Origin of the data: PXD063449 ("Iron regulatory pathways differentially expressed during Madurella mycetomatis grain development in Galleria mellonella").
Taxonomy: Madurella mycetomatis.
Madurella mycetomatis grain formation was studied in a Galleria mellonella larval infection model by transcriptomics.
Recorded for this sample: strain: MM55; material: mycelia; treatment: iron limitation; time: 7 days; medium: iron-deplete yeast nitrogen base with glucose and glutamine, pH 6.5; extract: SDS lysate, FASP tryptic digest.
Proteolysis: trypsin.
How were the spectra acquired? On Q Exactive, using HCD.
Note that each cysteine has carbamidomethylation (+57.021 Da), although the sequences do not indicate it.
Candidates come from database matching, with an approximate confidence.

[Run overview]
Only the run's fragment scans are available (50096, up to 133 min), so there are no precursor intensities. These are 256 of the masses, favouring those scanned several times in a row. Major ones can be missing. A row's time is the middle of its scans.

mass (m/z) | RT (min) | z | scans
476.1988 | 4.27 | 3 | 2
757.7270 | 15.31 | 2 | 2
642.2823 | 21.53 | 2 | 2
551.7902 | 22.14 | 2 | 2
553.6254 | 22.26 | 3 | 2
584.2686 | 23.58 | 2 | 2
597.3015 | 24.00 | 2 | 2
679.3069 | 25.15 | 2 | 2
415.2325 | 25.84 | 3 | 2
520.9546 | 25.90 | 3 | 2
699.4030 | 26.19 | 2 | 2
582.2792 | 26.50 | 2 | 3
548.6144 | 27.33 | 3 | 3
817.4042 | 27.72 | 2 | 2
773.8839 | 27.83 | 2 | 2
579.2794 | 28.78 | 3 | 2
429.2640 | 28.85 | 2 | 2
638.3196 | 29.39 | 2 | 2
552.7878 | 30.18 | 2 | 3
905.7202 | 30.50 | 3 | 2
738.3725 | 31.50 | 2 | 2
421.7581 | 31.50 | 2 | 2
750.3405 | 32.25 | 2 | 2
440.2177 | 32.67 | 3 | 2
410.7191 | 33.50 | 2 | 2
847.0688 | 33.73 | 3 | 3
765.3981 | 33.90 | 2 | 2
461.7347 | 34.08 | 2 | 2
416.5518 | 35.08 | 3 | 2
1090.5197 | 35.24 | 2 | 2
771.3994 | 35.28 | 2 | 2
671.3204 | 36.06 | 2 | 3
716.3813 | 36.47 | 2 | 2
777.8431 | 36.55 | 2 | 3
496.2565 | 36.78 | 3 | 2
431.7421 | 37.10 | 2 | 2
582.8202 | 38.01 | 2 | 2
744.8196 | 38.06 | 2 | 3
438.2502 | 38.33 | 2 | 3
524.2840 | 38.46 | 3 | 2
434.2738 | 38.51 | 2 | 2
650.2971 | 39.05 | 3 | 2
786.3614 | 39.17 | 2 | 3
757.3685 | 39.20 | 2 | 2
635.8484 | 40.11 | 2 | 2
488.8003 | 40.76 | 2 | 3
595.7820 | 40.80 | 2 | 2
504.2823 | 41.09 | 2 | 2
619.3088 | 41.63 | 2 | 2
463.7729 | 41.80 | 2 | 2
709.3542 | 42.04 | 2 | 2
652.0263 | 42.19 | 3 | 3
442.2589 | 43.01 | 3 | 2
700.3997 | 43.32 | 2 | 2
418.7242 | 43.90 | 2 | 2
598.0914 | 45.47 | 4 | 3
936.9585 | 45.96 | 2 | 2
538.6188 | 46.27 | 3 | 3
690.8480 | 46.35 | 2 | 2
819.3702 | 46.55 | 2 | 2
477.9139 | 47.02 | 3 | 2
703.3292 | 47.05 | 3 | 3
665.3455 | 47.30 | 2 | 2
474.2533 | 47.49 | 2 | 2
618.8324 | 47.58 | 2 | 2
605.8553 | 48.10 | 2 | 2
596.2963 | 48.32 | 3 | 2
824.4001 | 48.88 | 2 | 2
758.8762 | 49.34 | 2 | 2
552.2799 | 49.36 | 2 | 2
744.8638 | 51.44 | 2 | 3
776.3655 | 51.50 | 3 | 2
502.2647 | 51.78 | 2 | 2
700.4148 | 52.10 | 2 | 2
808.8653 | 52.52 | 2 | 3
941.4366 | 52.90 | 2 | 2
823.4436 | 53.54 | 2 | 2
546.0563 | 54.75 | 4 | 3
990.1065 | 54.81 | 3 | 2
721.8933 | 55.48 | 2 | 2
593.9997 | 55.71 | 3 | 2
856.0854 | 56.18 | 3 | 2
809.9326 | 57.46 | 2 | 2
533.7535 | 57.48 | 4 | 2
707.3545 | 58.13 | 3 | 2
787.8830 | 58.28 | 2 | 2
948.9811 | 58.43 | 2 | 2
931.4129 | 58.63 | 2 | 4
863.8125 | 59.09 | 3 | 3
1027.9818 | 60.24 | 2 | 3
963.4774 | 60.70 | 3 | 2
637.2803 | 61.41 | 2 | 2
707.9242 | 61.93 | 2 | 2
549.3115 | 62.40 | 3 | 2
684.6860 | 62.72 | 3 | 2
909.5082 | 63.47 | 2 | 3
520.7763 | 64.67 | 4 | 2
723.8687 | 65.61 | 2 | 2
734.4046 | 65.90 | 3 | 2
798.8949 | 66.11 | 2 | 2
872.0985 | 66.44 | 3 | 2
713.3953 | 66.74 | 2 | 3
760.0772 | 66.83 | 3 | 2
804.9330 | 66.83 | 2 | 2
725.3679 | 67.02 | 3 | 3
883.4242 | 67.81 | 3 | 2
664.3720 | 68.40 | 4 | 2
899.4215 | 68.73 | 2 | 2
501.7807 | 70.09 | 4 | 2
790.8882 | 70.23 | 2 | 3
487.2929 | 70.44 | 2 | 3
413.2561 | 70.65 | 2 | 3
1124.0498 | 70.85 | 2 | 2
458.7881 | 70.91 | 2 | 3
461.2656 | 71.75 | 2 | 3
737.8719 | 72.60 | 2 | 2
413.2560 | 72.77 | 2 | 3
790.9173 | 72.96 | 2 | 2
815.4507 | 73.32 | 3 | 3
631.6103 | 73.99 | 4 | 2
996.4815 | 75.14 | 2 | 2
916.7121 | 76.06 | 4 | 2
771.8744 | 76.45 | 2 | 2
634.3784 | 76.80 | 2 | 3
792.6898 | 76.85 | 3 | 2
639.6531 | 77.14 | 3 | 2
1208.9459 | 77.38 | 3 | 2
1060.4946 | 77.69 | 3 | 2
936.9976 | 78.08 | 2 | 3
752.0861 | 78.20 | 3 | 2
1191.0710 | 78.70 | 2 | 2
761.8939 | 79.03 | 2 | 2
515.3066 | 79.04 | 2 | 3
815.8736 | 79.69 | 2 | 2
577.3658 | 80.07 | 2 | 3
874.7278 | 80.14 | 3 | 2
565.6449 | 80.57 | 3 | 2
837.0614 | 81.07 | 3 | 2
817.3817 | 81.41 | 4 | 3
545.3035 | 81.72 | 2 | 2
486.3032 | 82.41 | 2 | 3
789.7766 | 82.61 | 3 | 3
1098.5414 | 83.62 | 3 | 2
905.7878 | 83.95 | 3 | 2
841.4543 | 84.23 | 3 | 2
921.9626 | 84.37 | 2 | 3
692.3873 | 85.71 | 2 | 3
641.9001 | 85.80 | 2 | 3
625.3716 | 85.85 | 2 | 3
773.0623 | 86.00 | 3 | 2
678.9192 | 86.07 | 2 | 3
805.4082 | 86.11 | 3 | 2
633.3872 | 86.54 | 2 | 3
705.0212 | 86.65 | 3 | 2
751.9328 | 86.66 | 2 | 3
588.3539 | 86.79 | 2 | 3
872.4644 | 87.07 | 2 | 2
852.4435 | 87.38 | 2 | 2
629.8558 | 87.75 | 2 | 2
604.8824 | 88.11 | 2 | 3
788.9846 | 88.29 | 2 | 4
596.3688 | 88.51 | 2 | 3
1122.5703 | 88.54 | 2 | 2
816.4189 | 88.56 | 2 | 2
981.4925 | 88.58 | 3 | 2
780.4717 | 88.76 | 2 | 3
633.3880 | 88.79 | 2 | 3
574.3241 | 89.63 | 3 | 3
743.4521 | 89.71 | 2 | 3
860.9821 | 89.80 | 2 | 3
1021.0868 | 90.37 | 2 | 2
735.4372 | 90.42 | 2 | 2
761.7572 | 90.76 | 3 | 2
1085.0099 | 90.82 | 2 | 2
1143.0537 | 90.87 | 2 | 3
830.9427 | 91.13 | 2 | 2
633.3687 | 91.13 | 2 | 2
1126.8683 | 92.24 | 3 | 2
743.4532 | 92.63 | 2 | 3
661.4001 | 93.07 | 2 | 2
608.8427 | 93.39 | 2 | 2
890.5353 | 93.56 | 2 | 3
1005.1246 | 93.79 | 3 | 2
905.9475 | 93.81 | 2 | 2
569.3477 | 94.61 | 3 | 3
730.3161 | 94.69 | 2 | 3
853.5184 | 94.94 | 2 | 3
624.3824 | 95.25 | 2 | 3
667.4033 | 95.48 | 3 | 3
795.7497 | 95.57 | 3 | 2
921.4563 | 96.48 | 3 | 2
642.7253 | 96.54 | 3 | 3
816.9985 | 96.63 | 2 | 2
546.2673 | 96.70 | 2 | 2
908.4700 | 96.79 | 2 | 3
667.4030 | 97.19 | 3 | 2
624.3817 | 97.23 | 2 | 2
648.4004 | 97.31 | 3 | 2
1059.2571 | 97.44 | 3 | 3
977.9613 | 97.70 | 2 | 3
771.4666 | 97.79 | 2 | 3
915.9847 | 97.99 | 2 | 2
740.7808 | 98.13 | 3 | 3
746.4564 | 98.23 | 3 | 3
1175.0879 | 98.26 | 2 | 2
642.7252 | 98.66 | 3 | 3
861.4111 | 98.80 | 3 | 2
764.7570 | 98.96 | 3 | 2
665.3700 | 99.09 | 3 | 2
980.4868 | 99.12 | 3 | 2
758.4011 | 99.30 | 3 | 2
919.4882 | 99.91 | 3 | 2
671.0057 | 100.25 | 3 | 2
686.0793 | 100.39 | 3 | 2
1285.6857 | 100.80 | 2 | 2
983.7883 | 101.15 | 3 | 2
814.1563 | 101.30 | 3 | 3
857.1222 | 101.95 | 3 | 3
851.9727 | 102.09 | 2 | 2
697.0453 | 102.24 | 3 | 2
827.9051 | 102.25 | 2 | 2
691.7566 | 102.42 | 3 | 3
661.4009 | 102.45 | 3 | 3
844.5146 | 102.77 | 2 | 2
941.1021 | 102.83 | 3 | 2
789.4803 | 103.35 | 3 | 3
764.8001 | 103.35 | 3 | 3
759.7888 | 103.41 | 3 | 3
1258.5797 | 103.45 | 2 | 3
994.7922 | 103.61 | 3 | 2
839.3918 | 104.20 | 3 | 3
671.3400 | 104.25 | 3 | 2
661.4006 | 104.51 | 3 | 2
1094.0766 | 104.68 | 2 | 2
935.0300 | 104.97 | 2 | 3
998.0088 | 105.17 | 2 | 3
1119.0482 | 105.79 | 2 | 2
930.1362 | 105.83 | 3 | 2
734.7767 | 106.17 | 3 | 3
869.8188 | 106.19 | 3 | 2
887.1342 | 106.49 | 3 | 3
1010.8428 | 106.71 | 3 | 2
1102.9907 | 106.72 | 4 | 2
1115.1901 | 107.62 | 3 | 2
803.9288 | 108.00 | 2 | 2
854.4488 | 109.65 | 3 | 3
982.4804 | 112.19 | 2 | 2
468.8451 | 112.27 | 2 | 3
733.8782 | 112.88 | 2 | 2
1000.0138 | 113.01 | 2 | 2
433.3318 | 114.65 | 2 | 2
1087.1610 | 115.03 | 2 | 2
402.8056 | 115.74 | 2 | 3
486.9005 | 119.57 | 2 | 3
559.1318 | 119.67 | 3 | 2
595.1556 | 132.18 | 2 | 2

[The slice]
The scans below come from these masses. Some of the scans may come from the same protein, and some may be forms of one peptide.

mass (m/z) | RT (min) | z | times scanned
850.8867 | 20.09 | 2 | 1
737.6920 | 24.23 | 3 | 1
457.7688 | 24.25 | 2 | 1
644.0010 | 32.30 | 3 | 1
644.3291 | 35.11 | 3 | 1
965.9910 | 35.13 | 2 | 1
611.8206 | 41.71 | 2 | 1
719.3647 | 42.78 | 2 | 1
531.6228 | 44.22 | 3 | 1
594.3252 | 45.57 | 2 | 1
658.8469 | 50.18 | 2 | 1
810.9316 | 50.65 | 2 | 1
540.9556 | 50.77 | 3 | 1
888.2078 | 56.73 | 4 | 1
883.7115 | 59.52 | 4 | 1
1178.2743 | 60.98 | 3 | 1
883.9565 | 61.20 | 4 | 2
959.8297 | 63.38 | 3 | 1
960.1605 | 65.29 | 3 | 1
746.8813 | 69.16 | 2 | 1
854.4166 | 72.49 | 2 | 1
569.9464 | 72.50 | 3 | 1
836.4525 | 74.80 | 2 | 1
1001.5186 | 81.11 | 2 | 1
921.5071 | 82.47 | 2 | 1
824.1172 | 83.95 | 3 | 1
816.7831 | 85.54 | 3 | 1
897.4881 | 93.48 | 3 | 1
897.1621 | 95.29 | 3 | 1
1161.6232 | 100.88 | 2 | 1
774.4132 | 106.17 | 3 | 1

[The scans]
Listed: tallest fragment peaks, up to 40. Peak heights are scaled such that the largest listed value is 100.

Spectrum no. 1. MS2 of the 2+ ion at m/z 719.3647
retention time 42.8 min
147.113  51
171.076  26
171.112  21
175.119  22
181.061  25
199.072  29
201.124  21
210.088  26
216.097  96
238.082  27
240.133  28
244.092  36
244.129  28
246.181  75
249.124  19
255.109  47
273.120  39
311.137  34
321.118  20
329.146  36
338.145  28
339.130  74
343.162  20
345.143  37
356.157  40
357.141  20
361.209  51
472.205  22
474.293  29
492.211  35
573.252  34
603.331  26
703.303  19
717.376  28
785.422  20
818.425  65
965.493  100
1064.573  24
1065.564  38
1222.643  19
Match: TNGTVFTNELDVK [0.99]
Identified fragments: [(965.493, "y8"), (216.097, "b2"), (246.181, "y2"), (818.425, "y7"), (361.209, "y3"), (147.113, "y1"), (255.109, "b3-H2O"), (356.157, "b4-H2O"), (273.120, "b3"), (345.143, "int(TNE)"), (244.092, "int(NE)"), (492.211, "int(FTNE)"), (474.293, "y4"), (199.072, "b2-NH3"), (717.376, "y6"), (603.331, "y5"), (1064.573, "y9"), (472.205, "int(NELD)"), (201.124, "int(TV)"), (357.141, "b4-NH3"), (1222.643, "y11"), (249.124, "int(FT)")]

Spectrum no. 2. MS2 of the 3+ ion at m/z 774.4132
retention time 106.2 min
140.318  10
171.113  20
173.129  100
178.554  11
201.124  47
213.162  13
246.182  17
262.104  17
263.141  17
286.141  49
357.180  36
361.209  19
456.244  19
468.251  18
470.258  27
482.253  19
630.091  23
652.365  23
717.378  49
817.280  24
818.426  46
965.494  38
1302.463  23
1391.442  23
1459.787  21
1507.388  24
Match: SILGDLAVLTN(deam)GTVFTNELDVK isolated at M+1 [0.90]
Identified fragments: [(173.129, "a2"), (286.141, "int(LGD)"), (717.378, "y6"), (201.124, "b2"), (818.426, "y7"), (965.494, "y8"), (652.365, "b7-H2O"), (171.113, "int(LG)"), (361.209, "y3"), (468.251, "b5-H2O"), (246.182, "y2"), (213.162, "int(VL)")]

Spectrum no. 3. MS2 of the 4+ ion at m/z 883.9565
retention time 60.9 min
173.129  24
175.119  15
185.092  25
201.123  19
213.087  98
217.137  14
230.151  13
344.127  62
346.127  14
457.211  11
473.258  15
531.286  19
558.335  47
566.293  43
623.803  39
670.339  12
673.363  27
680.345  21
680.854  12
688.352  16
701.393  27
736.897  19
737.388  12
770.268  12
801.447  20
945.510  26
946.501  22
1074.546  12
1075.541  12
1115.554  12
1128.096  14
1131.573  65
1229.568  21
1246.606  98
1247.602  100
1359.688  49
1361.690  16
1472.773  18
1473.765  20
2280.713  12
Match: VTPDMLGSTGSITITKEDTIILN(deam)GEGSKDAIAQR [0.90]
Identified fragments: [(1247.602, "y12 iso1"), (1246.606, "y12"), (213.087, "int(PD)"), (1131.573, "y11"), (344.127, "int(PDM)"), (1359.688, "y13"), (558.335, "y5"), (566.293, "y11 2+"), (623.803, "y12 2+"), (673.363, "y6"), (945.510, "y9"), (185.092, "int(PD-CO)"), (173.129, "a2"), (680.345, "y13 2+"), (1229.568, "y12-NH3"), (1473.765, "y14 iso1"), (201.123, "b2"), (1472.773, "y14"), (473.258, "y9 2+"), (175.119, "y1"), (346.127, "int(EDT)"), (1128.096, "y21-H2O 2+"), (230.151, "int(TK)"), (1075.541, "y10 iso1"), (1074.546, "y10"), (457.211, "int(PDML)")]

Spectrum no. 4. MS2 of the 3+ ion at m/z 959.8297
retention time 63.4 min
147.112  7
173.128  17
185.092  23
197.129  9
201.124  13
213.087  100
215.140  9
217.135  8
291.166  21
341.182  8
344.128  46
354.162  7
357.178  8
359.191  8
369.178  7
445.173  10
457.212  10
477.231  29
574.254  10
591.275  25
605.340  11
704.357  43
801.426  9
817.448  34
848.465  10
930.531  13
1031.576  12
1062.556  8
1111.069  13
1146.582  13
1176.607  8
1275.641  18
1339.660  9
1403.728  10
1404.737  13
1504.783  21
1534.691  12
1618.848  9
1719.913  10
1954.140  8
Relative to scan 3, the neutral mass is about 655.33 Da lighter. Shared peaks include scan 3's b2. Shifted by that mass: that scan's y12 to 591.275 (y6 here), y13 to 704.357 (y7 here), y14 to 817.448 (y8 here).
Match: VTPDMLGSTGSITITKEDTIILNGEGSK [0.99]
Identified fragments: [(213.087, "int(PD)"), (344.128, "int(PDM)"), (704.357, "y7"), (817.448, "y8"), (477.231, "y5"), (591.275, "y6"), (185.092, "int(PD-CO)"), (1504.783, "y14"), (291.166, "y3"), (1275.641, "y12"), (173.128, "a2"), (1404.737, "y13 iso1"), (930.531, "y9"), (201.124, "b2"), (1111.069, "y22 2+"), (1146.582, "y11"), (1031.576, "y10"), (457.212, "int(PDML)"), (574.254, "y6-NH3"), (445.173, "int(TPDM)"), (1403.728, "y13"), (197.129, "int(IT-H2O)"), (215.140, "int(IT)"), (359.191, "int(TKE)"), (341.182, "int(TKE-H2O)"), (147.112, "y1")]

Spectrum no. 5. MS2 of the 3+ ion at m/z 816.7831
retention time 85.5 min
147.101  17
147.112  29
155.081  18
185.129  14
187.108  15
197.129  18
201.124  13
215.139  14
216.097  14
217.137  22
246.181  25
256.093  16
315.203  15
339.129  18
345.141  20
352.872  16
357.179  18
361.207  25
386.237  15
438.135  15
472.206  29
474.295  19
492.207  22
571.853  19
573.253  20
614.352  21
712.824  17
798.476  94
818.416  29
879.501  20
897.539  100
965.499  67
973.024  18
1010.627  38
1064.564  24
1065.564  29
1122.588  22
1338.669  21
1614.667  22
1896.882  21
Match: KSILGDLAVLTNGTVFTNELDVK isolated at M+1 [0.70] or KSILGDLAVLTN(deam)GTVFTNELDVK [0.30]
The 1 Da shift has two readings: isotope or deamidation.
Identified fragments under the best match: [(897.539, "b9"), (798.476, "b8"), (965.499, "y8"), (1010.627, "b10"), (472.206, "int(NELD)"), (1065.564, "y9 iso1"), (818.416, "y7"), (147.112, "y1"), (246.181, "y2"), (361.207, "y3"), (1064.564, "y9"), (492.207, "int(FTNE)"), (614.352, "b6"), (345.141, "int(TNE)"), (474.295, "y4"), (197.129, "int(LT-H2O)"), (357.179, "int(NEL)"), (185.129, "int(LA)"), (216.097, "int(TN)"), (215.139, "int(LT)"), (201.124, "int(SI)")]

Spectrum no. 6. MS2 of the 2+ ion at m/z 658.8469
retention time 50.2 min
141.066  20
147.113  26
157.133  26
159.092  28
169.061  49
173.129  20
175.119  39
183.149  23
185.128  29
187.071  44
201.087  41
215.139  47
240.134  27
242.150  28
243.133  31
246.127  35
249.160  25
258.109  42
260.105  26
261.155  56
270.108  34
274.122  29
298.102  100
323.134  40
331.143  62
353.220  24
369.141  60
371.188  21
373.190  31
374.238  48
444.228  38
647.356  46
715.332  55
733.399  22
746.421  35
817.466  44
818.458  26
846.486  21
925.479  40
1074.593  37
Match: EGEALAVCILNK [0.99]
Identified fragments: [(298.102, "b3-H2O"), (331.143, "int(AVC)"), (369.141, "b4-H2O"), (261.155, "y2"), (169.061, "b2-H2O"), (374.238, "y3"), (647.356, "y5"), (817.466, "y7"), (187.071, "b2"), (258.109, "int(GEA)"), (444.228, "int(LAVC)"), (746.421, "y6"), (373.190, "int(VCI)"), (147.113, "y1")]

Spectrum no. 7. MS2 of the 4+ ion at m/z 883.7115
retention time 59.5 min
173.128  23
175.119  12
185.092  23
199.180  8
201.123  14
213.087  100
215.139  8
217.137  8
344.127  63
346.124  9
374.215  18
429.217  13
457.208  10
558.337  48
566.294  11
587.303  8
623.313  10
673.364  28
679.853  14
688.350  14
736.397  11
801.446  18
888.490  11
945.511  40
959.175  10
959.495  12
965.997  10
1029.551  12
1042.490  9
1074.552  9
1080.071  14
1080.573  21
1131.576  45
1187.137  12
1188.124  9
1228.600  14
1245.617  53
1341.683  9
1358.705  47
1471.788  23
Against scan 3, this peptide measures about 0.98 Da lighter. Recurring here: that scan's b2, y1, y5, y6, y9, y10, y11 and y11 2+. Moved by the same mass, divided by the ion's charge: scan 3's y12 to 1245.617, y12 2+ to 623.313, y13 to 1358.705, y13 2+ to 679.853, y14 to 1471.788.
Match: VTPDMLGSTGSITITKEDTIILNGEGSKDAIAQR [0.99]
Identified fragments: [(213.087, "int(PD)"), (344.127, "int(PDM)"), (1245.617, "y12"), (558.337, "y5"), (1358.705, "y13"), (1131.576, "y11"), (945.511, "y9"), (673.364, "y6"), (1471.788, "y14"), (173.128, "a2"), (185.092, "int(PD-CO)"), (1080.573, "y20 2+ iso1"), (374.215, "y3"), (1228.600, "y12-NH3"), (679.853, "y13 2+"), (1080.071, "y20 2+"), (201.123, "b2"), (1187.137, "y22 2+"), (1029.551, "y19 2+"), (175.119, "y1"), (566.294, "y11 2+"), (736.397, "y14 2+"), (888.490, "y8"), (959.175, "y28 3+"), (623.313, "y12 2+"), (1341.683, "y13-NH3"), (1074.552, "y10"), (346.124, "int(EDT)"), (215.139, "int(IT)")]

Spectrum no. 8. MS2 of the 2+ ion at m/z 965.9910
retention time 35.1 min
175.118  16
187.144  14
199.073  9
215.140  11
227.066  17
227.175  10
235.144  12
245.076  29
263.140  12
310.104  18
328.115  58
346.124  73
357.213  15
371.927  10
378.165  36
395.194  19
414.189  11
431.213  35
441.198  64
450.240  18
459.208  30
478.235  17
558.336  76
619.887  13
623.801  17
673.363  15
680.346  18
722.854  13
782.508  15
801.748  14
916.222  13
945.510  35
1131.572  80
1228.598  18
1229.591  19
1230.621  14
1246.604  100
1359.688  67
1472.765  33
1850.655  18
Relative to scan 3, this peptide measures about 1601.83 Da lighter. Recurring here: scan 3's y6, y9, y11, y12, y12 2+, y13, y13 2+ and y14.
Match: EDTIILN(deam)GEGSKDAIAQR [0.99]
Identified fragments: [(1246.604, "y12"), (1131.572, "y11"), (558.336, "y5"), (346.124, "b3"), (1359.688, "y13"), (441.198, "b4-H2O"), (328.115, "b3-H2O"), (945.510, "y9"), (431.213, "a4"), (1472.765, "y14"), (459.208, "b4"), (245.076, "b2"), (1229.591, "y12-H2O iso1"), (1228.598, "y12-H2O"), (680.346, "y13 2+"), (623.801, "y12 2+"), (227.066, "b2-H2O"), (175.118, "y1"), (673.363, "y6"), (187.144, "int(TI-CO)"), (215.140, "int(TI)"), (227.175, "int(II)")]

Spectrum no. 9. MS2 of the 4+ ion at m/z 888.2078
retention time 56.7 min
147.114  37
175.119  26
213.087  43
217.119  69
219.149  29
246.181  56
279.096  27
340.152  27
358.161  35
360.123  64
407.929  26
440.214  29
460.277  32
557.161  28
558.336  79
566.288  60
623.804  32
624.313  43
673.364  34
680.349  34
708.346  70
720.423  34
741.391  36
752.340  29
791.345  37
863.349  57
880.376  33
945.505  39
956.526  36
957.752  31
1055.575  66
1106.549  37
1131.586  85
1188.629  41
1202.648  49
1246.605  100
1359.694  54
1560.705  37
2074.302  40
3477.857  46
Match: VTPDM(ox)LGSTGSITITKEDTIILN(deam)GEGSKDAIAQR isolated at M+1 [0.60] or none of these [0.40]
Identified fragments: [(1246.605, "y12"), (1131.586, "y11"), (558.336, "y5"), (360.123, "int(PDM(ox))"), (566.288, "y11 2+"), (1359.694, "y13"), (945.505, "y9"), (673.364, "y6"), (680.349, "y13 2+"), (623.804, "y12 2+"), (175.119, "y1")]

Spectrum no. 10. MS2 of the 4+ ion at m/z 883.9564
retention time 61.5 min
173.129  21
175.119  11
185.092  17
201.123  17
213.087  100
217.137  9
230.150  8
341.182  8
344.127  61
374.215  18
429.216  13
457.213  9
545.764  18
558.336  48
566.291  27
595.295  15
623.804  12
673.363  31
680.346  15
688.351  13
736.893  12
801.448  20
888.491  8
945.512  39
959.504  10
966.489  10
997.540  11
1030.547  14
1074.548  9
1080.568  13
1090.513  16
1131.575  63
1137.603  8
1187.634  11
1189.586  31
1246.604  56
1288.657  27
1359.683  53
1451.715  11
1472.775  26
The same precursor as scan 3. Shared peaks include scan 3's y10, y11, y11 2+, y12, y12 2+, y13, y13 2+ and y14.
Match: VTPDMLGSTGSITITKEDTIILN(deam)GEGSKDAIAQR [0.90]
Identified fragments: [(213.087, "int(PD)"), (1131.575, "y11"), (344.127, "int(PDM)"), (1246.604, "y12"), (1359.683, "y13"), (558.336, "y5"), (945.512, "y9"), (673.363, "y6"), (566.291, "y11 2+"), (1472.775, "y14"), (173.129, "a2"), (374.215, "y3"), (185.092, "int(PD-CO)"), (201.123, "b2"), (680.346, "y13 2+"), (1080.568, "y20 2+"), (623.804, "y12 2+"), (736.893, "y14 2+"), (175.119, "y1"), (1187.634, "y22 2+"), (959.504, "y28 3+"), (457.213, "int(PDML)"), (1074.548, "y10"), (888.491, "y8"), (230.150, "int(TK)")]

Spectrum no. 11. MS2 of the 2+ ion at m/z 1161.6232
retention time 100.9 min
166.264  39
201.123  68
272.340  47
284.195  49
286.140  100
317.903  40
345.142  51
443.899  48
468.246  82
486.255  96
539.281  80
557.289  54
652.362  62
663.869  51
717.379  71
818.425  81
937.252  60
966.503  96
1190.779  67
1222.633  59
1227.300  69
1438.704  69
Match: SILGDLAVLTN(deam)GTVFTNELDVK isolated at M+2 [0.90]
Identified fragments: [(286.140, "int(LGD)"), (486.255, "b5"), (966.503, "y18-H2O 2+"), (468.246, "b5-H2O"), (818.425, "y7"), (717.379, "y6"), (1438.704, "y13"), (201.123, "b2"), (652.362, "b7-H2O"), (1222.633, "y11"), (345.142, "int(TNE)"), (284.195, "int(ILG)")]

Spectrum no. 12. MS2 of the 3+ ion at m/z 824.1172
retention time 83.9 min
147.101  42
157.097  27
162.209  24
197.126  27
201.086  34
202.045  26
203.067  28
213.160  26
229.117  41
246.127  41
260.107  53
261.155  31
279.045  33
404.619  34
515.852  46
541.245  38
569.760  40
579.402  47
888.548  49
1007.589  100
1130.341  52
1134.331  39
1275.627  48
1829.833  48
Match: RPLVIIAEDFEGEALAVCILNK [0.40] or none of these [0.60]
Identified fragments: [(1007.589, "b9"), (579.402, "b5"), (261.155, "y2")]

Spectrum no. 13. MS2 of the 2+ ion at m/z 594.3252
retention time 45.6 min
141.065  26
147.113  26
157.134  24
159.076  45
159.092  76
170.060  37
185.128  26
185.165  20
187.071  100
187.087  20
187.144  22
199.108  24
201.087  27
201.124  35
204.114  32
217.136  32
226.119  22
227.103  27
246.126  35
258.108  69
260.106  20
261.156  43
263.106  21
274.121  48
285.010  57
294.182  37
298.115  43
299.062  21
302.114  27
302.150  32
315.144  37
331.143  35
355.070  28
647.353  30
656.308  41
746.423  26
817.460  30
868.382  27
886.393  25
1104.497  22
Relative to scan 6, this peptide measures about 129.04 Da lighter. The peaks in common include that scan's y1, y2, y5, y6 and y7.
Match: GEALAVCILNK [0.99]
Identified fragments: [(187.071, "b2"), (258.108, "b3"), (159.076, "a2"), (261.156, "y2"), (331.143, "int(AVC)"), (817.460, "y7"), (647.353, "y5"), (746.423, "y6"), (147.113, "y1")]

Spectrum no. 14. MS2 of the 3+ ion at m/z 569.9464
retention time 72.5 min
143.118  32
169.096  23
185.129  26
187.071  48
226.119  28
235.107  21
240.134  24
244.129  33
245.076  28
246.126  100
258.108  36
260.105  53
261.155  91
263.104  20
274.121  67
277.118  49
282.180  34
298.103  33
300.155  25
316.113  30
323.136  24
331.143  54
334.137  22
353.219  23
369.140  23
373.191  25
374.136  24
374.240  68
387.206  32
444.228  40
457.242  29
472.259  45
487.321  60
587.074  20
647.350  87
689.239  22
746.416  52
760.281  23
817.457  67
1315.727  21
Compared with scan 6, the neutral mass is about 391.14 Da heavier. Shared peaks include that scan's y2, y3, y5, y6 and y7.
Match: EDFEGEALAVCILNK [0.99]
Identified fragments: [(261.155, "y2"), (647.350, "y5"), (374.240, "y3"), (817.457, "y7"), (487.321, "y4"), (331.143, "int(AVC)"), (746.416, "y6"), (444.228, "int(LAVC)"), (258.108, "int(GEA)"), (244.129, "y2-NH3"), (298.103, "int(EGE-H2O)"), (387.206, "int(CIL)"), (316.113, "int(EGE)"), (245.076, "b2"), (373.191, "int(VCI)"), (374.136, "b3-H2O"), (760.281, "b7-H2O"), (689.239, "b6-H2O"), (334.137, "int(FEG)")]

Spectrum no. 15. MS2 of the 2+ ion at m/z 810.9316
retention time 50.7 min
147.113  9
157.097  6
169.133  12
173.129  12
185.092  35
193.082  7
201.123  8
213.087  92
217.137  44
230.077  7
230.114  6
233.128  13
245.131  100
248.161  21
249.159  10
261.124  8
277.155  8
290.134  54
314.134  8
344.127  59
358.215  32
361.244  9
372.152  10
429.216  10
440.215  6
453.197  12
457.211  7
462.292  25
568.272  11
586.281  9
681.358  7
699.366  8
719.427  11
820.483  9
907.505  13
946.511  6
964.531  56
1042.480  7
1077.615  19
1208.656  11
Compared with scan 4, the neutral mass is about 1256.62 Da lighter. Shared peaks include scan 4's b2 and y1. Shifted by that mass: scan 4's y14 to 248.161 (y2 here).
Match: VTPDMLGSTGSITITK [0.99]
Identified fragments: [(344.127, "int(PDM)"), (964.531, "y10"), (462.292, "y4"), (248.161, "y2"), (1077.615, "y11"), (907.505, "y9"), (173.129, "a2"), (719.427, "y7"), (1208.656, "y12"), (361.244, "y3"), (820.483, "y8"), (147.113, "y1"), (201.123, "b2"), (314.134, "int(TPD)"), (457.211, "int(PDML)")]

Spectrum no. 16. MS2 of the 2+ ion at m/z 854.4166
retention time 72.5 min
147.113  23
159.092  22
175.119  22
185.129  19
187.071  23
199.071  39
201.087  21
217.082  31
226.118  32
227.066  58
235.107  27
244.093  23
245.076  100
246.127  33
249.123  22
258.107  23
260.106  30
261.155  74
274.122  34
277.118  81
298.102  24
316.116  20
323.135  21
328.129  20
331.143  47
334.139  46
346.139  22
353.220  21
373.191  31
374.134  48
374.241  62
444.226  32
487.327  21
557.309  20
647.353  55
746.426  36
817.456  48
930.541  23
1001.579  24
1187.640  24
Same neutral mass as scan 14, in a different charge state and at about the same time. Recurring here: that scan's b2, y2, y3, y4, y5, y6 and y7.
Match: EDFEGEALAVCILNK [0.99]
Identified fragments: [(245.076, "b2"), (277.118, "int(FE)"), (261.155, "y2"), (374.241, "y3"), (227.066, "b2-H2O"), (647.353, "y5"), (817.456, "y7"), (374.134, "b3-H2O"), (331.143, "int(AVC)"), (334.139, "int(FEG)"), (746.426, "y6"), (274.122, "int(CI)"), (246.127, "int(CI-CO)"), (444.226, "int(LAVC)"), (217.082, "a2"), (373.191, "int(VCI)"), (260.106, "int(VC)"), (1187.640, "y11"), (1001.579, "y9"), (298.102, "int(EGE-H2O)"), (258.107, "int(GEA)"), (147.113, "y1"), (187.071, "int(EG)"), (930.541, "y8"), (249.123, "int(FE-CO)"), (487.327, "y4"), (201.087, "int(EA)"), (316.116, "int(EGE)"), (185.129, "int(AL)")]

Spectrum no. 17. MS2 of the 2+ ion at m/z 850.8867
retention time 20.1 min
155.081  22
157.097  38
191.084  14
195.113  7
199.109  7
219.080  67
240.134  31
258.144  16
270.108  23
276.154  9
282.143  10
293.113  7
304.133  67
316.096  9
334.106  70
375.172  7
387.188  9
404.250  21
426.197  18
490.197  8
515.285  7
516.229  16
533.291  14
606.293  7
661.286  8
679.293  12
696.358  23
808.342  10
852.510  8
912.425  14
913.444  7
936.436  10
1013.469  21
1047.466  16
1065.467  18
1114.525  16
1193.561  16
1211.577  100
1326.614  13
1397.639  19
Match: GVM(ox)ADPTTSEYEKEK [0.99]
Identified fragments: [(1211.577, "y10"), (334.106, "int(M(ox)AD)"), (304.133, "b3"), (219.080, "int(M(ox)A)"), (157.097, "b2"), (240.134, "b3-CH4SO"), (696.358, "y5"), (404.250, "y3"), (1013.469, "y8"), (1397.639, "y12"), (426.197, "b5-CH4SO"), (1193.561, "y10-H2O"), (516.229, "int(PTTSE)"), (258.144, "y2-H2O"), (1114.525, "y9"), (533.291, "y4"), (191.084, "int(M(ox)A-CO)"), (912.425, "y7"), (1326.614, "y11"), (679.293, "int(PTTSEY)"), (387.188, "int(EKE)"), (276.154, "y2"), (490.197, "b5"), (199.109, "int(PT)"), (293.113, "int(EY)"), (515.285, "y4-H2O"), (606.293, "y10 2+"), (375.172, "b4")]

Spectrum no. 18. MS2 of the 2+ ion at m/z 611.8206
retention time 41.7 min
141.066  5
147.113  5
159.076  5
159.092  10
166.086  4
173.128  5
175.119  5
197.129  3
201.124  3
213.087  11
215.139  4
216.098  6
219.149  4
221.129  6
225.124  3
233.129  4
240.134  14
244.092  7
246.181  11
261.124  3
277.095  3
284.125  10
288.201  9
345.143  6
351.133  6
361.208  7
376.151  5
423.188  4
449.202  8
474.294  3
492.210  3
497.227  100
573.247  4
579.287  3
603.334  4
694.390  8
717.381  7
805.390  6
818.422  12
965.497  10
Compared with scan 1, the neutral mass is about 215.09 Da lighter. Shared peaks include that scan's y1, y2, y3, y4, y5, y6, y7 and y8.
Match: GTVFTNELDVK [0.99]
Identified fragments: [(240.134, "b3-H2O"), (818.422, "y7"), (246.181, "y2"), (965.497, "y8"), (717.381, "y6"), (361.208, "y3"), (345.143, "int(TNE)"), (147.113, "y1"), (159.076, "b2"), (141.066, "b2-H2O"), (603.334, "y5"), (492.210, "int(FTNE)"), (474.294, "y4")]

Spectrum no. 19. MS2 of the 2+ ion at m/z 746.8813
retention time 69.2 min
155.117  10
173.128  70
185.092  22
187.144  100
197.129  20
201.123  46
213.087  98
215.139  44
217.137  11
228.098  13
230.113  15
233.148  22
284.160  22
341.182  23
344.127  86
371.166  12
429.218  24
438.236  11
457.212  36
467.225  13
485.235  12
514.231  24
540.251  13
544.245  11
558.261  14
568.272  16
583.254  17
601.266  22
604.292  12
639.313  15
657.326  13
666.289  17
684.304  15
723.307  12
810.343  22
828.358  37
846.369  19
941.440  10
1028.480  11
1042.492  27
Match: VTPDMLGSTGSITIT [0.90]
Identified fragments: [(344.127, "int(PDM)"), (173.128, "a2"), (201.123, "b2"), (215.139, "y2-H2O"), (457.212, "int(PDML)"), (514.231, "int(PDMLG)"), (601.266, "int(PDMLGS)"), (233.148, "y2"), (639.313, "b6-H2O"), (657.326, "b6"), (1028.480, "b11-H2O"), (544.245, "b5"), (941.440, "b10-H2O")]

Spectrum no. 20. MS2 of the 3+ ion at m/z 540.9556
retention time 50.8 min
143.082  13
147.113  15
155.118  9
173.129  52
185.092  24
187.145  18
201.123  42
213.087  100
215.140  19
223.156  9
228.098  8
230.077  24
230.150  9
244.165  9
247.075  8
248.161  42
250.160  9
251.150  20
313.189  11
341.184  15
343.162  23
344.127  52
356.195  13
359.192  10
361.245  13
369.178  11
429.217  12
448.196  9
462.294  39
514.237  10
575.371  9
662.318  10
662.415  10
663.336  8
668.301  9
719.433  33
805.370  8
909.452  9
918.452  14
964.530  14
Same neutral mass as scan 15, at another charge and at about the same time. Shared peaks include scan 15's b2, y1, y2, y3, y4, y7 and y10.
Match: VTPDMLGSTGSITITK [0.99]
Identified fragments: [(173.129, "a2"), (344.127, "int(PDM)"), (201.123, "b2"), (248.161, "y2"), (462.294, "y4"), (719.433, "y7"), (147.113, "y1"), (964.530, "y10"), (361.245, "y3"), (359.192, "int(LGST)"), (662.415, "y6"), (514.237, "int(PDMLG)"), (575.371, "y5"), (230.150, "y2-H2O")]

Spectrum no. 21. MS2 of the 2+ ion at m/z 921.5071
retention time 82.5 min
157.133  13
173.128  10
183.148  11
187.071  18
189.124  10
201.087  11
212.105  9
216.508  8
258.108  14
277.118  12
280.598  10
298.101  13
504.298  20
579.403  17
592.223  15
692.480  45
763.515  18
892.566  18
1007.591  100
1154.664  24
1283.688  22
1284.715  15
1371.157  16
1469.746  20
Match: RPLVIIAEDFEGEALAV [0.99]
Identified fragments: [(1007.591, "b9"), (692.480, "b6"), (1154.664, "b10"), (1283.688, "b11"), (1469.746, "b13"), (504.298, "b9 2+"), (892.566, "b8"), (763.515, "b7"), (187.071, "int(EG)"), (579.403, "b5"), (258.108, "int(GEA)"), (277.118, "int(FE)"), (201.087, "int(AE)"), (189.124, "y2")]

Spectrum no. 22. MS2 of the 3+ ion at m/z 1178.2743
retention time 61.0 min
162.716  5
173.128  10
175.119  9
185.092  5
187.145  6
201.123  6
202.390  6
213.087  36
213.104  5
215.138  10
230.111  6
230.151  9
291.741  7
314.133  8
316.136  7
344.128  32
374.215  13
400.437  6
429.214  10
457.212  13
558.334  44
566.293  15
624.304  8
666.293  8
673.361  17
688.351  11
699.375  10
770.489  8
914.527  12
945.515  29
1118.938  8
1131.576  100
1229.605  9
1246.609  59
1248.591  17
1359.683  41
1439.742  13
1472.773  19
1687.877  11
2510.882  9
The same neutral mass as scan 3, at another charge and at about the same time. Recurring here: scan 3's y5, y6, y9, y11, y11 2+, y12, y13 and y14.
Match: VTPDMLGSTGSITITKEDTIILN(deam)GEGSKDAIAQR [0.90]
Identified fragments: [(1131.576, "y11"), (1246.609, "y12"), (558.334, "y5"), (1359.683, "y13"), (213.087, "int(PD)"), (344.128, "int(PDM)"), (945.515, "y9"), (1472.773, "y14"), (673.361, "y6"), (566.293, "y11 2+"), (457.212, "int(PDML)"), (374.215, "y3"), (173.128, "a2"), (215.138, "int(IT)"), (230.151, "int(TK)"), (175.119, "y1"), (314.133, "int(TPD)"), (201.123, "b2"), (187.145, "int(IT-CO)"), (185.092, "int(PD-CO)")]

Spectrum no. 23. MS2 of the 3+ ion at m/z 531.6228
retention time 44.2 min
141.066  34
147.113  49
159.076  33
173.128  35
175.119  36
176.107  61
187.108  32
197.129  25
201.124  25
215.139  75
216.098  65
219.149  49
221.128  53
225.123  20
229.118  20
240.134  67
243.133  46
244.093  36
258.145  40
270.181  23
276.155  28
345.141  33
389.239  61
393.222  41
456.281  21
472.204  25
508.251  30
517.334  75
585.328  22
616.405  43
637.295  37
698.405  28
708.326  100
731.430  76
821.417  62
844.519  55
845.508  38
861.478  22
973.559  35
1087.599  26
Against scan 18, the neutral mass is about 370.22 Da heavier. The peaks in common include scan 18's b2 and y1. Shifted by that mass: scan 18's y2 to 616.405 (y5 here), y3 to 731.430 (y6 here), y4 to 844.519 (y7 here), y5 to 973.559 (y8 here), y6 to 1087.599 (y9 here).
Match: GTVFTNELDVKLEK [0.99]
Identified fragments: [(731.430, "y6"), (517.334, "y4"), (240.134, "b3-H2O"), (389.239, "y3"), (844.519, "y7"), (147.113, "y1"), (616.405, "y5"), (258.145, "b3"), (973.559, "y8"), (141.066, "b2-H2O"), (159.076, "b2"), (345.141, "int(TNE)"), (276.155, "y2"), (1087.599, "y9"), (472.204, "int(NELD)"), (456.281, "int(LDVK)")]

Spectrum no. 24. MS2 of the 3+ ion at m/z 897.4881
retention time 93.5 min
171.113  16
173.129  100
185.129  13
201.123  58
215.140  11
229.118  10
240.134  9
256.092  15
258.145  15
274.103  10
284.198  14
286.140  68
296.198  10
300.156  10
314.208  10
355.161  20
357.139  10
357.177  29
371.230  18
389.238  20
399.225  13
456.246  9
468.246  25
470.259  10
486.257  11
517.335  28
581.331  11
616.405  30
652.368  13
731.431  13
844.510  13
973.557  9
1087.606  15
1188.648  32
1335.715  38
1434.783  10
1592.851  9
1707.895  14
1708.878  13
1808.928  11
Relative to scan 23, the neutral mass is about 1097.60 Da heavier. Shared peaks include scan 23's y3, y4, y5, y6, y7, y8 and y9.
Match: SILGDLAVLTN(deam)GTVFTNELDVKLEK [0.90]
Identified fragments: [(173.129, "a2"), (286.140, "int(LGD)"), (201.123, "b2"), (1335.715, "y11"), (1188.648, "y10"), (616.405, "y5"), (357.177, "int(NEL)"), (517.335, "y4"), (468.246, "b5-H2O"), (389.238, "y3"), (371.230, "b4"), (171.113, "int(LG)"), (256.092, "int(TN(deam)G-H2O)"), (1087.606, "y9"), (258.145, "y2-H2O"), (284.198, "int(ILG)"), (1707.895, "y15"), (399.225, "int(ILGD)"), (844.510, "y7"), (731.431, "y6"), (185.129, "int(LA)"), (652.368, "b7-H2O"), (581.331, "b6-H2O"), (215.140, "int(LT)"), (1808.928, "y16"), (486.257, "b5"), (229.118, "int(DL)"), (314.208, "b3"), (1434.783, "y12"), (296.198, "b3-H2O"), (274.103, "int(TN(deam)G)"), (300.156, "int(DLA)"), (1592.851, "y14"), (973.557, "y8")]

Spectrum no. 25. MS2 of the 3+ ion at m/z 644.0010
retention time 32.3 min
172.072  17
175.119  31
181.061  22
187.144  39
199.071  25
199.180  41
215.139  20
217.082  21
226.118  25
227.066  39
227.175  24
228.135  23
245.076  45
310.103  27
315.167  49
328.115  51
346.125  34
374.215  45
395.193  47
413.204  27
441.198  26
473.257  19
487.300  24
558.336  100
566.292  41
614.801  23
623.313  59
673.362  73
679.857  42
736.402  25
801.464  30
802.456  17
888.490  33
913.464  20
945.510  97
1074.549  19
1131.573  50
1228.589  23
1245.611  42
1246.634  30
Relative to scan 8, this peptide measures about 0.99 Da lighter. The peaks in common include scan 8's b2, b3, y1, y5, y6, y9 and y11. Moved by the same mass, divided by the ion's charge: that scan's y12 to 1245.611, y12 2+ to 623.313, y13 2+ to 679.857.
Match: EDTIILNGEGSKDAIAQR [0.99]
Identified fragments: [(558.336, "y5"), (945.510, "y9"), (673.362, "y6"), (623.313, "y12 2+"), (328.115, "b3-H2O"), (1131.573, "y11"), (315.167, "int(KDA)"), (374.215, "y3"), (245.076, "b2"), (679.857, "y13 2+"), (1245.611, "y12"), (566.292, "y11 2+"), (199.180, "int(II-CO)"), (227.066, "b2-H2O"), (187.144, "int(TI-CO)"), (346.125, "b3"), (888.490, "y8"), (175.119, "y1"), (801.464, "y7"), (441.198, "b4-H2O"), (736.402, "y14 2+"), (487.300, "y4"), (227.175, "int(II)"), (1228.589, "y12-NH3"), (614.801, "y12-NH3 2+"), (228.135, "int(LN)"), (217.082, "a2"), (215.139, "int(TI)"), (1074.549, "y10"), (473.257, "y9 2+"), (172.072, "int(NG)")]

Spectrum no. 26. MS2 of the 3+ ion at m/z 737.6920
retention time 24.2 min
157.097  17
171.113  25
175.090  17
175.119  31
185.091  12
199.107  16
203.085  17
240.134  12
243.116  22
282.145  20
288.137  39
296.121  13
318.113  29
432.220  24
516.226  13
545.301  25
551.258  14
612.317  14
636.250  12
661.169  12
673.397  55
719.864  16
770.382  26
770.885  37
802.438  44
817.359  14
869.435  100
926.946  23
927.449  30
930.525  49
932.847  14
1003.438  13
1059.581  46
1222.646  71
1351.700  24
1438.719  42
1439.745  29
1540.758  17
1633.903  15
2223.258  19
Match: GVMADPTTSEYEKEKLQER [0.99]
Identified fragments: [(869.435, "y14 2+"), (1222.646, "y9"), (673.397, "y5"), (930.525, "y7"), (1059.581, "y8"), (802.438, "y6"), (1438.719, "y11"), (288.137, "b3"), (770.885, "y12 2+ iso1"), (175.119, "y1"), (927.449, "y15 2+ iso1"), (318.113, "int(MAD)"), (770.382, "y12 2+"), (171.113, "int(PT-CO)"), (545.301, "y4"), (1351.700, "y10"), (432.220, "y3"), (926.946, "y15 2+"), (175.090, "int(MA-CO)"), (157.097, "b2"), (203.085, "int(MA)"), (719.864, "y11 2+"), (199.107, "int(PT)"), (516.226, "int(PTTSE)")]

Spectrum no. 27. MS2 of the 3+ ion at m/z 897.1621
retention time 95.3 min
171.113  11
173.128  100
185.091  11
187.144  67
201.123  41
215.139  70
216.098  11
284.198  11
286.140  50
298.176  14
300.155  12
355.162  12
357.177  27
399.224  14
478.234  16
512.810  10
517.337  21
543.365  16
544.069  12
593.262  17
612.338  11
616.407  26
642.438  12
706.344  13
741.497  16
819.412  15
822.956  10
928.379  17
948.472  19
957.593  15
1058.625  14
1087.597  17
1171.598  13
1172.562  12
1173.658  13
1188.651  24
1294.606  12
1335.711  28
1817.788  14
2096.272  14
Against scan 24, the neutral mass is about 0.98 Da lighter. Shared peaks include that scan's b2, y4, y5, y9, y10 and y11.
Match: SILGDLAVLTNGTVFTNELDVKLEK [0.90]
Identified fragments: [(173.128, "a2"), (286.140, "int(LGD)"), (201.123, "b2"), (1335.711, "y11"), (357.177, "int(NEL)"), (616.407, "y5"), (1188.651, "y10"), (517.337, "y4"), (1087.597, "y9"), (399.224, "int(ILGD)"), (1171.598, "y10-NH3"), (300.155, "int(DLA)"), (284.198, "int(ILG)")]
Apparently also in the isolation window: TLIPSLADKISDEDLQELLDEMAK, 3+, precursor 896.46. Ions: b2 215.139, y4 478.234, y5 593.262, y6 706.344, y8 948.472

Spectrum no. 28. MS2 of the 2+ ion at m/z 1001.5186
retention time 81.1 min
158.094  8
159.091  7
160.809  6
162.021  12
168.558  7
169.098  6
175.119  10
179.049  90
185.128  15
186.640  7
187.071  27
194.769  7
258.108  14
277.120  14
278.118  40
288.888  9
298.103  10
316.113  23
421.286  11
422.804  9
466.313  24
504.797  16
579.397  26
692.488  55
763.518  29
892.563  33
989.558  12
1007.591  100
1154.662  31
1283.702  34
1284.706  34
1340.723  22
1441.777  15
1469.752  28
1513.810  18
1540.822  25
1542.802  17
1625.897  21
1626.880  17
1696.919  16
Relative to scan 21, the neutral mass is about 160.02 Da heavier. Shared peaks include scan 21's b5, b6, b7, b8, b9, b10, b11 and b13.
Match: RPLVIIAEDFEGEALAVC [0.99]
Identified fragments: [(1007.591, "b9"), (179.049, "y1"), (692.488, "b6"), (278.118, "y2"), (1284.706, "b11 iso1"), (1283.702, "b11"), (892.563, "b8"), (1154.662, "b10"), (763.518, "b7"), (1469.752, "b13"), (187.071, "int(EG)"), (579.397, "b5"), (1540.822, "b14"), (466.313, "b4"), (316.113, "int(AED)"), (1340.723, "b12"), (1441.777, "a13"), (185.128, "int(IA)"), (258.108, "int(GEA)"), (277.120, "int(FE)"), (298.103, "int(AED-H2O)")]

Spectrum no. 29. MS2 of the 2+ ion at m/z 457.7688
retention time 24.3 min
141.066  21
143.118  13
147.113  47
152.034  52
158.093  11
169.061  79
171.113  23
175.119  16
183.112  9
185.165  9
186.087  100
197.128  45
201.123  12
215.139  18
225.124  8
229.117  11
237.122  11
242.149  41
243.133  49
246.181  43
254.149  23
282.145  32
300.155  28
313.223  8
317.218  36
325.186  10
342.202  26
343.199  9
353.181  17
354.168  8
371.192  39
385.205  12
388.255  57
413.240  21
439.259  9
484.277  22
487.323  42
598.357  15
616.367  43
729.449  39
Match: GQLEVAAVK [0.99]
Identified fragments: [(186.087, "b2"), (169.061, "b2-NH3"), (388.255, "y4"), (243.133, "int(LE)"), (147.113, "y1"), (246.181, "y2"), (616.367, "y6"), (487.323, "y5"), (242.149, "int(QL)"), (371.192, "int(QLE)"), (729.449, "y7"), (317.218, "y3"), (282.145, "b3-NH3"), (300.155, "int(EVA)"), (342.202, "int(LEV)"), (171.113, "int(VA)"), (413.240, "int(LEVA)"), (215.139, "int(LE-CO)"), (353.181, "int(QLE-H2O)"), (598.357, "y6-H2O"), (143.118, "int(VA-CO)"), (201.123, "int(EV-CO)"), (229.117, "int(EV)"), (158.093, "a2"), (225.124, "int(LE-H2O)")]

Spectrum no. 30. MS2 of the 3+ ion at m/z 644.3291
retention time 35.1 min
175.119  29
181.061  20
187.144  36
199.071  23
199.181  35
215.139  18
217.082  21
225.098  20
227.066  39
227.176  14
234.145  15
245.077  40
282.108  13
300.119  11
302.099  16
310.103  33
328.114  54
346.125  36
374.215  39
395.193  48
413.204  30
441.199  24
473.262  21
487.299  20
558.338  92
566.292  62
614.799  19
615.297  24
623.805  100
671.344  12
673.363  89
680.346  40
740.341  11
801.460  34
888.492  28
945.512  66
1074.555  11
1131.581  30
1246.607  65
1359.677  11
The same neutral mass as scan 8, at another charge and at about the same time. Shared peaks include scan 8's y5, y6, y9, y11, y12, y12 2+, y13 and y13 2+.
Match: EDTIILN(deam)GEGSKDAIAQR [0.99]
Identified fragments: [(623.805, "y12 2+"), (558.338, "y5"), (673.363, "y6"), (945.512, "y9"), (1246.607, "y12"), (566.292, "y11 2+"), (328.114, "b3-H2O"), (680.346, "y13 2+"), (245.077, "b2"), (374.215, "y3"), (227.066, "b2-H2O"), (187.144, "int(TI-CO)"), (346.125, "b3"), (199.181, "int(II-CO)"), (801.460, "y7"), (1131.581, "y11"), (175.119, "y1"), (888.492, "y8"), (615.297, "y12-NH3 2+"), (441.199, "b4-H2O"), (473.262, "y9 2+"), (217.082, "a2"), (487.299, "y4"), (614.799, "y12-H2O 2+"), (215.139, "int(TI)"), (302.099, "int(N(deam)GE)"), (227.176, "int(II)"), (671.344, "y13-H2O 2+"), (1074.555, "y10"), (1359.677, "y13")]

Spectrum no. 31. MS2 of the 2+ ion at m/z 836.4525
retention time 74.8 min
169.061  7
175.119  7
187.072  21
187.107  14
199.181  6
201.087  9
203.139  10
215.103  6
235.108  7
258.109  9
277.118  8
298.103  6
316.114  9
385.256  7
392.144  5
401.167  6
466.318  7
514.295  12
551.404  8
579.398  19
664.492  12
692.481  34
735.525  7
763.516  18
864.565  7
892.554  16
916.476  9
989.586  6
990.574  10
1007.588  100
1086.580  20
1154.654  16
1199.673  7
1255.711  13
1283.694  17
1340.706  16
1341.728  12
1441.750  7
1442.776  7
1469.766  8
Compared with scan 21, this peptide measures about 170.11 Da lighter. The peaks in common include scan 21's b5, b6, b7, b8, b9, b10, b11 and b13.
Match: RPLVIIAEDFEGEAL [0.99]
Identified fragments: [(1007.588, "b9"), (692.481, "b6"), (187.072, "int(EG)"), (579.398, "b5"), (763.516, "b7"), (1283.694, "b11"), (1154.654, "b10"), (1340.706, "b12"), (892.554, "b8"), (990.574, "b9-NH3"), (203.139, "y2"), (316.114, "int(AED)"), (201.087, "int(AE)"), (258.109, "int(GEA)"), (1469.766, "b13"), (551.404, "a5"), (277.118, "int(FE)"), (169.061, "int(EG-H2O)"), (735.525, "a7"), (466.318, "b4"), (864.565, "a8"), (298.103, "int(AED-H2O)"), (989.586, "b9-H2O"), (392.144, "int(EDF)")]

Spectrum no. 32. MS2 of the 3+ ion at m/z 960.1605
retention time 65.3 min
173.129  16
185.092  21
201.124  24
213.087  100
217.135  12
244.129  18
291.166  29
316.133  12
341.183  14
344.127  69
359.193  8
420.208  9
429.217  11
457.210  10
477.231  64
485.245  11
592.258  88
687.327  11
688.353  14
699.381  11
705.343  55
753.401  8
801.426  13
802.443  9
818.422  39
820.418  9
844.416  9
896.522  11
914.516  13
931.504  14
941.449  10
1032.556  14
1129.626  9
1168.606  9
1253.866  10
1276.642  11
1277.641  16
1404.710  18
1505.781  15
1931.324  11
Against scan 4, this peptide measures about 0.99 Da heavier. The peaks in common include scan 4's b2, y3 and y5. Moved by the same mass: that scan's y6 to 592.258, y7 to 705.343, y8 to 818.422, y9 to 931.504, y10 to 1032.556.
Match: VTPDMLGSTGSITITKEDTIILN(deam)GEGSK [0.90]
Identified fragments: [(213.087, "int(PD)"), (592.258, "y6"), (344.127, "int(PDM)"), (477.231, "y5"), (705.343, "y7"), (818.422, "y8"), (291.166, "y3"), (201.124, "b2"), (185.092, "int(PD-CO)"), (1404.710, "y13"), (173.129, "a2"), (1277.641, "y12 iso1"), (1505.781, "y14"), (931.504, "y9"), (341.183, "int(TKE-H2O)"), (1032.556, "y10"), (801.426, "y15-NH3 2+"), (687.327, "y7-H2O"), (1276.642, "y12"), (457.210, "int(PDML)"), (941.449, "b10-H2O"), (420.208, "y4"), (359.193, "int(TKE)"), (753.401, "y14 2+")]

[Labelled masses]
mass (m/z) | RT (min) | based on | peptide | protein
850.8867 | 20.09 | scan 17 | GVM(ox)ADPTTSEYEKEK | Heat shock protein 60 (A0A175WCI9)
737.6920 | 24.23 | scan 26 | GVMADPTTSEYEKEKLQER | Heat shock protein 60 (A0A175WCI9)
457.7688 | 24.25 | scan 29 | GQLEVAAVK | Heat shock protein 60 (A0A175WCI9)
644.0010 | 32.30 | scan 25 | EDTIILNGEGSKDAIAQR | Heat shock protein 60 (A0A175WCI9)
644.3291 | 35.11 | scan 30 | EDTIILN(deam)GEGSKDAIAQR | Heat shock protein 60 (A0A175WCI9)
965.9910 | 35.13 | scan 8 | EDTIILN(deam)GEGSKDAIAQR | Heat shock protein 60 (A0A175WCI9)
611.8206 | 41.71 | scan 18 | GTVFTNELDVK | Heat shock protein 60 (A0A175WCI9)
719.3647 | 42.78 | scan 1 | TNGTVFTNELDVK | Heat shock protein 60 (A0A175WCI9)
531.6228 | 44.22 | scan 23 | GTVFTNELDVKLEK | Heat shock protein 60 (A0A175WCI9)
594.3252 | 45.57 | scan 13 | GEALAVCILNK | Heat shock protein 60 (A0A175WCI9)
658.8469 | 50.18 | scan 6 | EGEALAVCILNK | Heat shock protein 60 (A0A175WCI9)
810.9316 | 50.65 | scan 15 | VTPDMLGSTGSITITK | Heat shock protein 60 (A0A175WCI9)
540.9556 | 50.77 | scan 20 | VTPDMLGSTGSITITK | Heat shock protein 60 (A0A175WCI9)
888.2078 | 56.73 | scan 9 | VTPDM(ox)LGSTGSITITKEDTIILN(deam)GEGSKDAIAQR isolated at M+1 (uncertain) | Heat shock protein 60 (A0A175WCI9), if the peptide is right
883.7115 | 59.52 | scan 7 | VTPDMLGSTGSITITKEDTIILNGEGSKDAIAQR | Heat shock protein 60 (A0A175WCI9)
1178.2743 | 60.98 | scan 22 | VTPDMLGSTGSITITKEDTIILN(deam)GEGSKDAIAQR | Heat shock protein 60 (A0A175WCI9)
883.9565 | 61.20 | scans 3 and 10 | VTPDMLGSTGSITITKEDTIILN(deam)GEGSKDAIAQR | Heat shock protein 60 (A0A175WCI9)
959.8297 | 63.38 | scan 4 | VTPDMLGSTGSITITKEDTIILNGEGSK | Heat shock protein 60 (A0A175WCI9)
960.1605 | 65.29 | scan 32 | VTPDMLGSTGSITITKEDTIILN(deam)GEGSK | Heat shock protein 60 (A0A175WCI9)
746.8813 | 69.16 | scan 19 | VTPDMLGSTGSITIT | Heat shock protein 60 (A0A175WCI9)
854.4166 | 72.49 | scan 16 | EDFEGEALAVCILNK | Heat shock protein 60 (A0A175WCI9)
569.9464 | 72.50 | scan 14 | EDFEGEALAVCILNK | Heat shock protein 60 (A0A175WCI9)
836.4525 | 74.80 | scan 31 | RPLVIIAEDFEGEAL | Heat shock protein 60 (A0A175WCI9)
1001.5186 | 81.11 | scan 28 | RPLVIIAEDFEGEALAVC | Heat shock protein 60 (A0A175WCI9)
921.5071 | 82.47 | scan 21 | RPLVIIAEDFEGEALAV | Heat shock protein 60 (A0A175WCI9)
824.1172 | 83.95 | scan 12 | RPLVIIAEDFEGEALAVCILNK (only a guess) | Heat shock protein 60 (A0A175WCI9), if the peptide is right
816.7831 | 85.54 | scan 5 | KSILGDLAVLTNGTVFTNELDVK isolated at M+1 (uncertain) | Heat shock protein 60 (A0A175WCI9)
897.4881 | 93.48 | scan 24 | SILGDLAVLTN(deam)GTVFTNELDVKLEK | Heat shock protein 60 (A0A175WCI9)
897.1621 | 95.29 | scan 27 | SILGDLAVLTNGTVFTNELDVKLEK | Heat shock protein 60 (A0A175WCI9)
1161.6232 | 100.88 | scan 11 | SILGDLAVLTN(deam)GTVFTNELDVK isolated at M+2 | Heat shock protein 60 (A0A175WCI9)
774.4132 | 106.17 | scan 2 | SILGDLAVLTN(deam)GTVFTNELDVK isolated at M+1 | Heat shock protein 60 (A0A175WCI9)

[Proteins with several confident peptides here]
- Scans 1, 2, 3, 4, 5, 6, 7, 8, 10, 11, 13, 14, 15, 16, 17, 18, 19, 20, 21, 22, 23, 24, 25, 26, 27, 28, 29, 30, 31 and 32: 20 peptides of Heat shock protein 60 (MMYC01_201385, A0A175WCI9). These scans cover residues 271-292, 295-303, 312-371 and 377-395 of its 581 residues. Scans 9 and 12 may belong here too.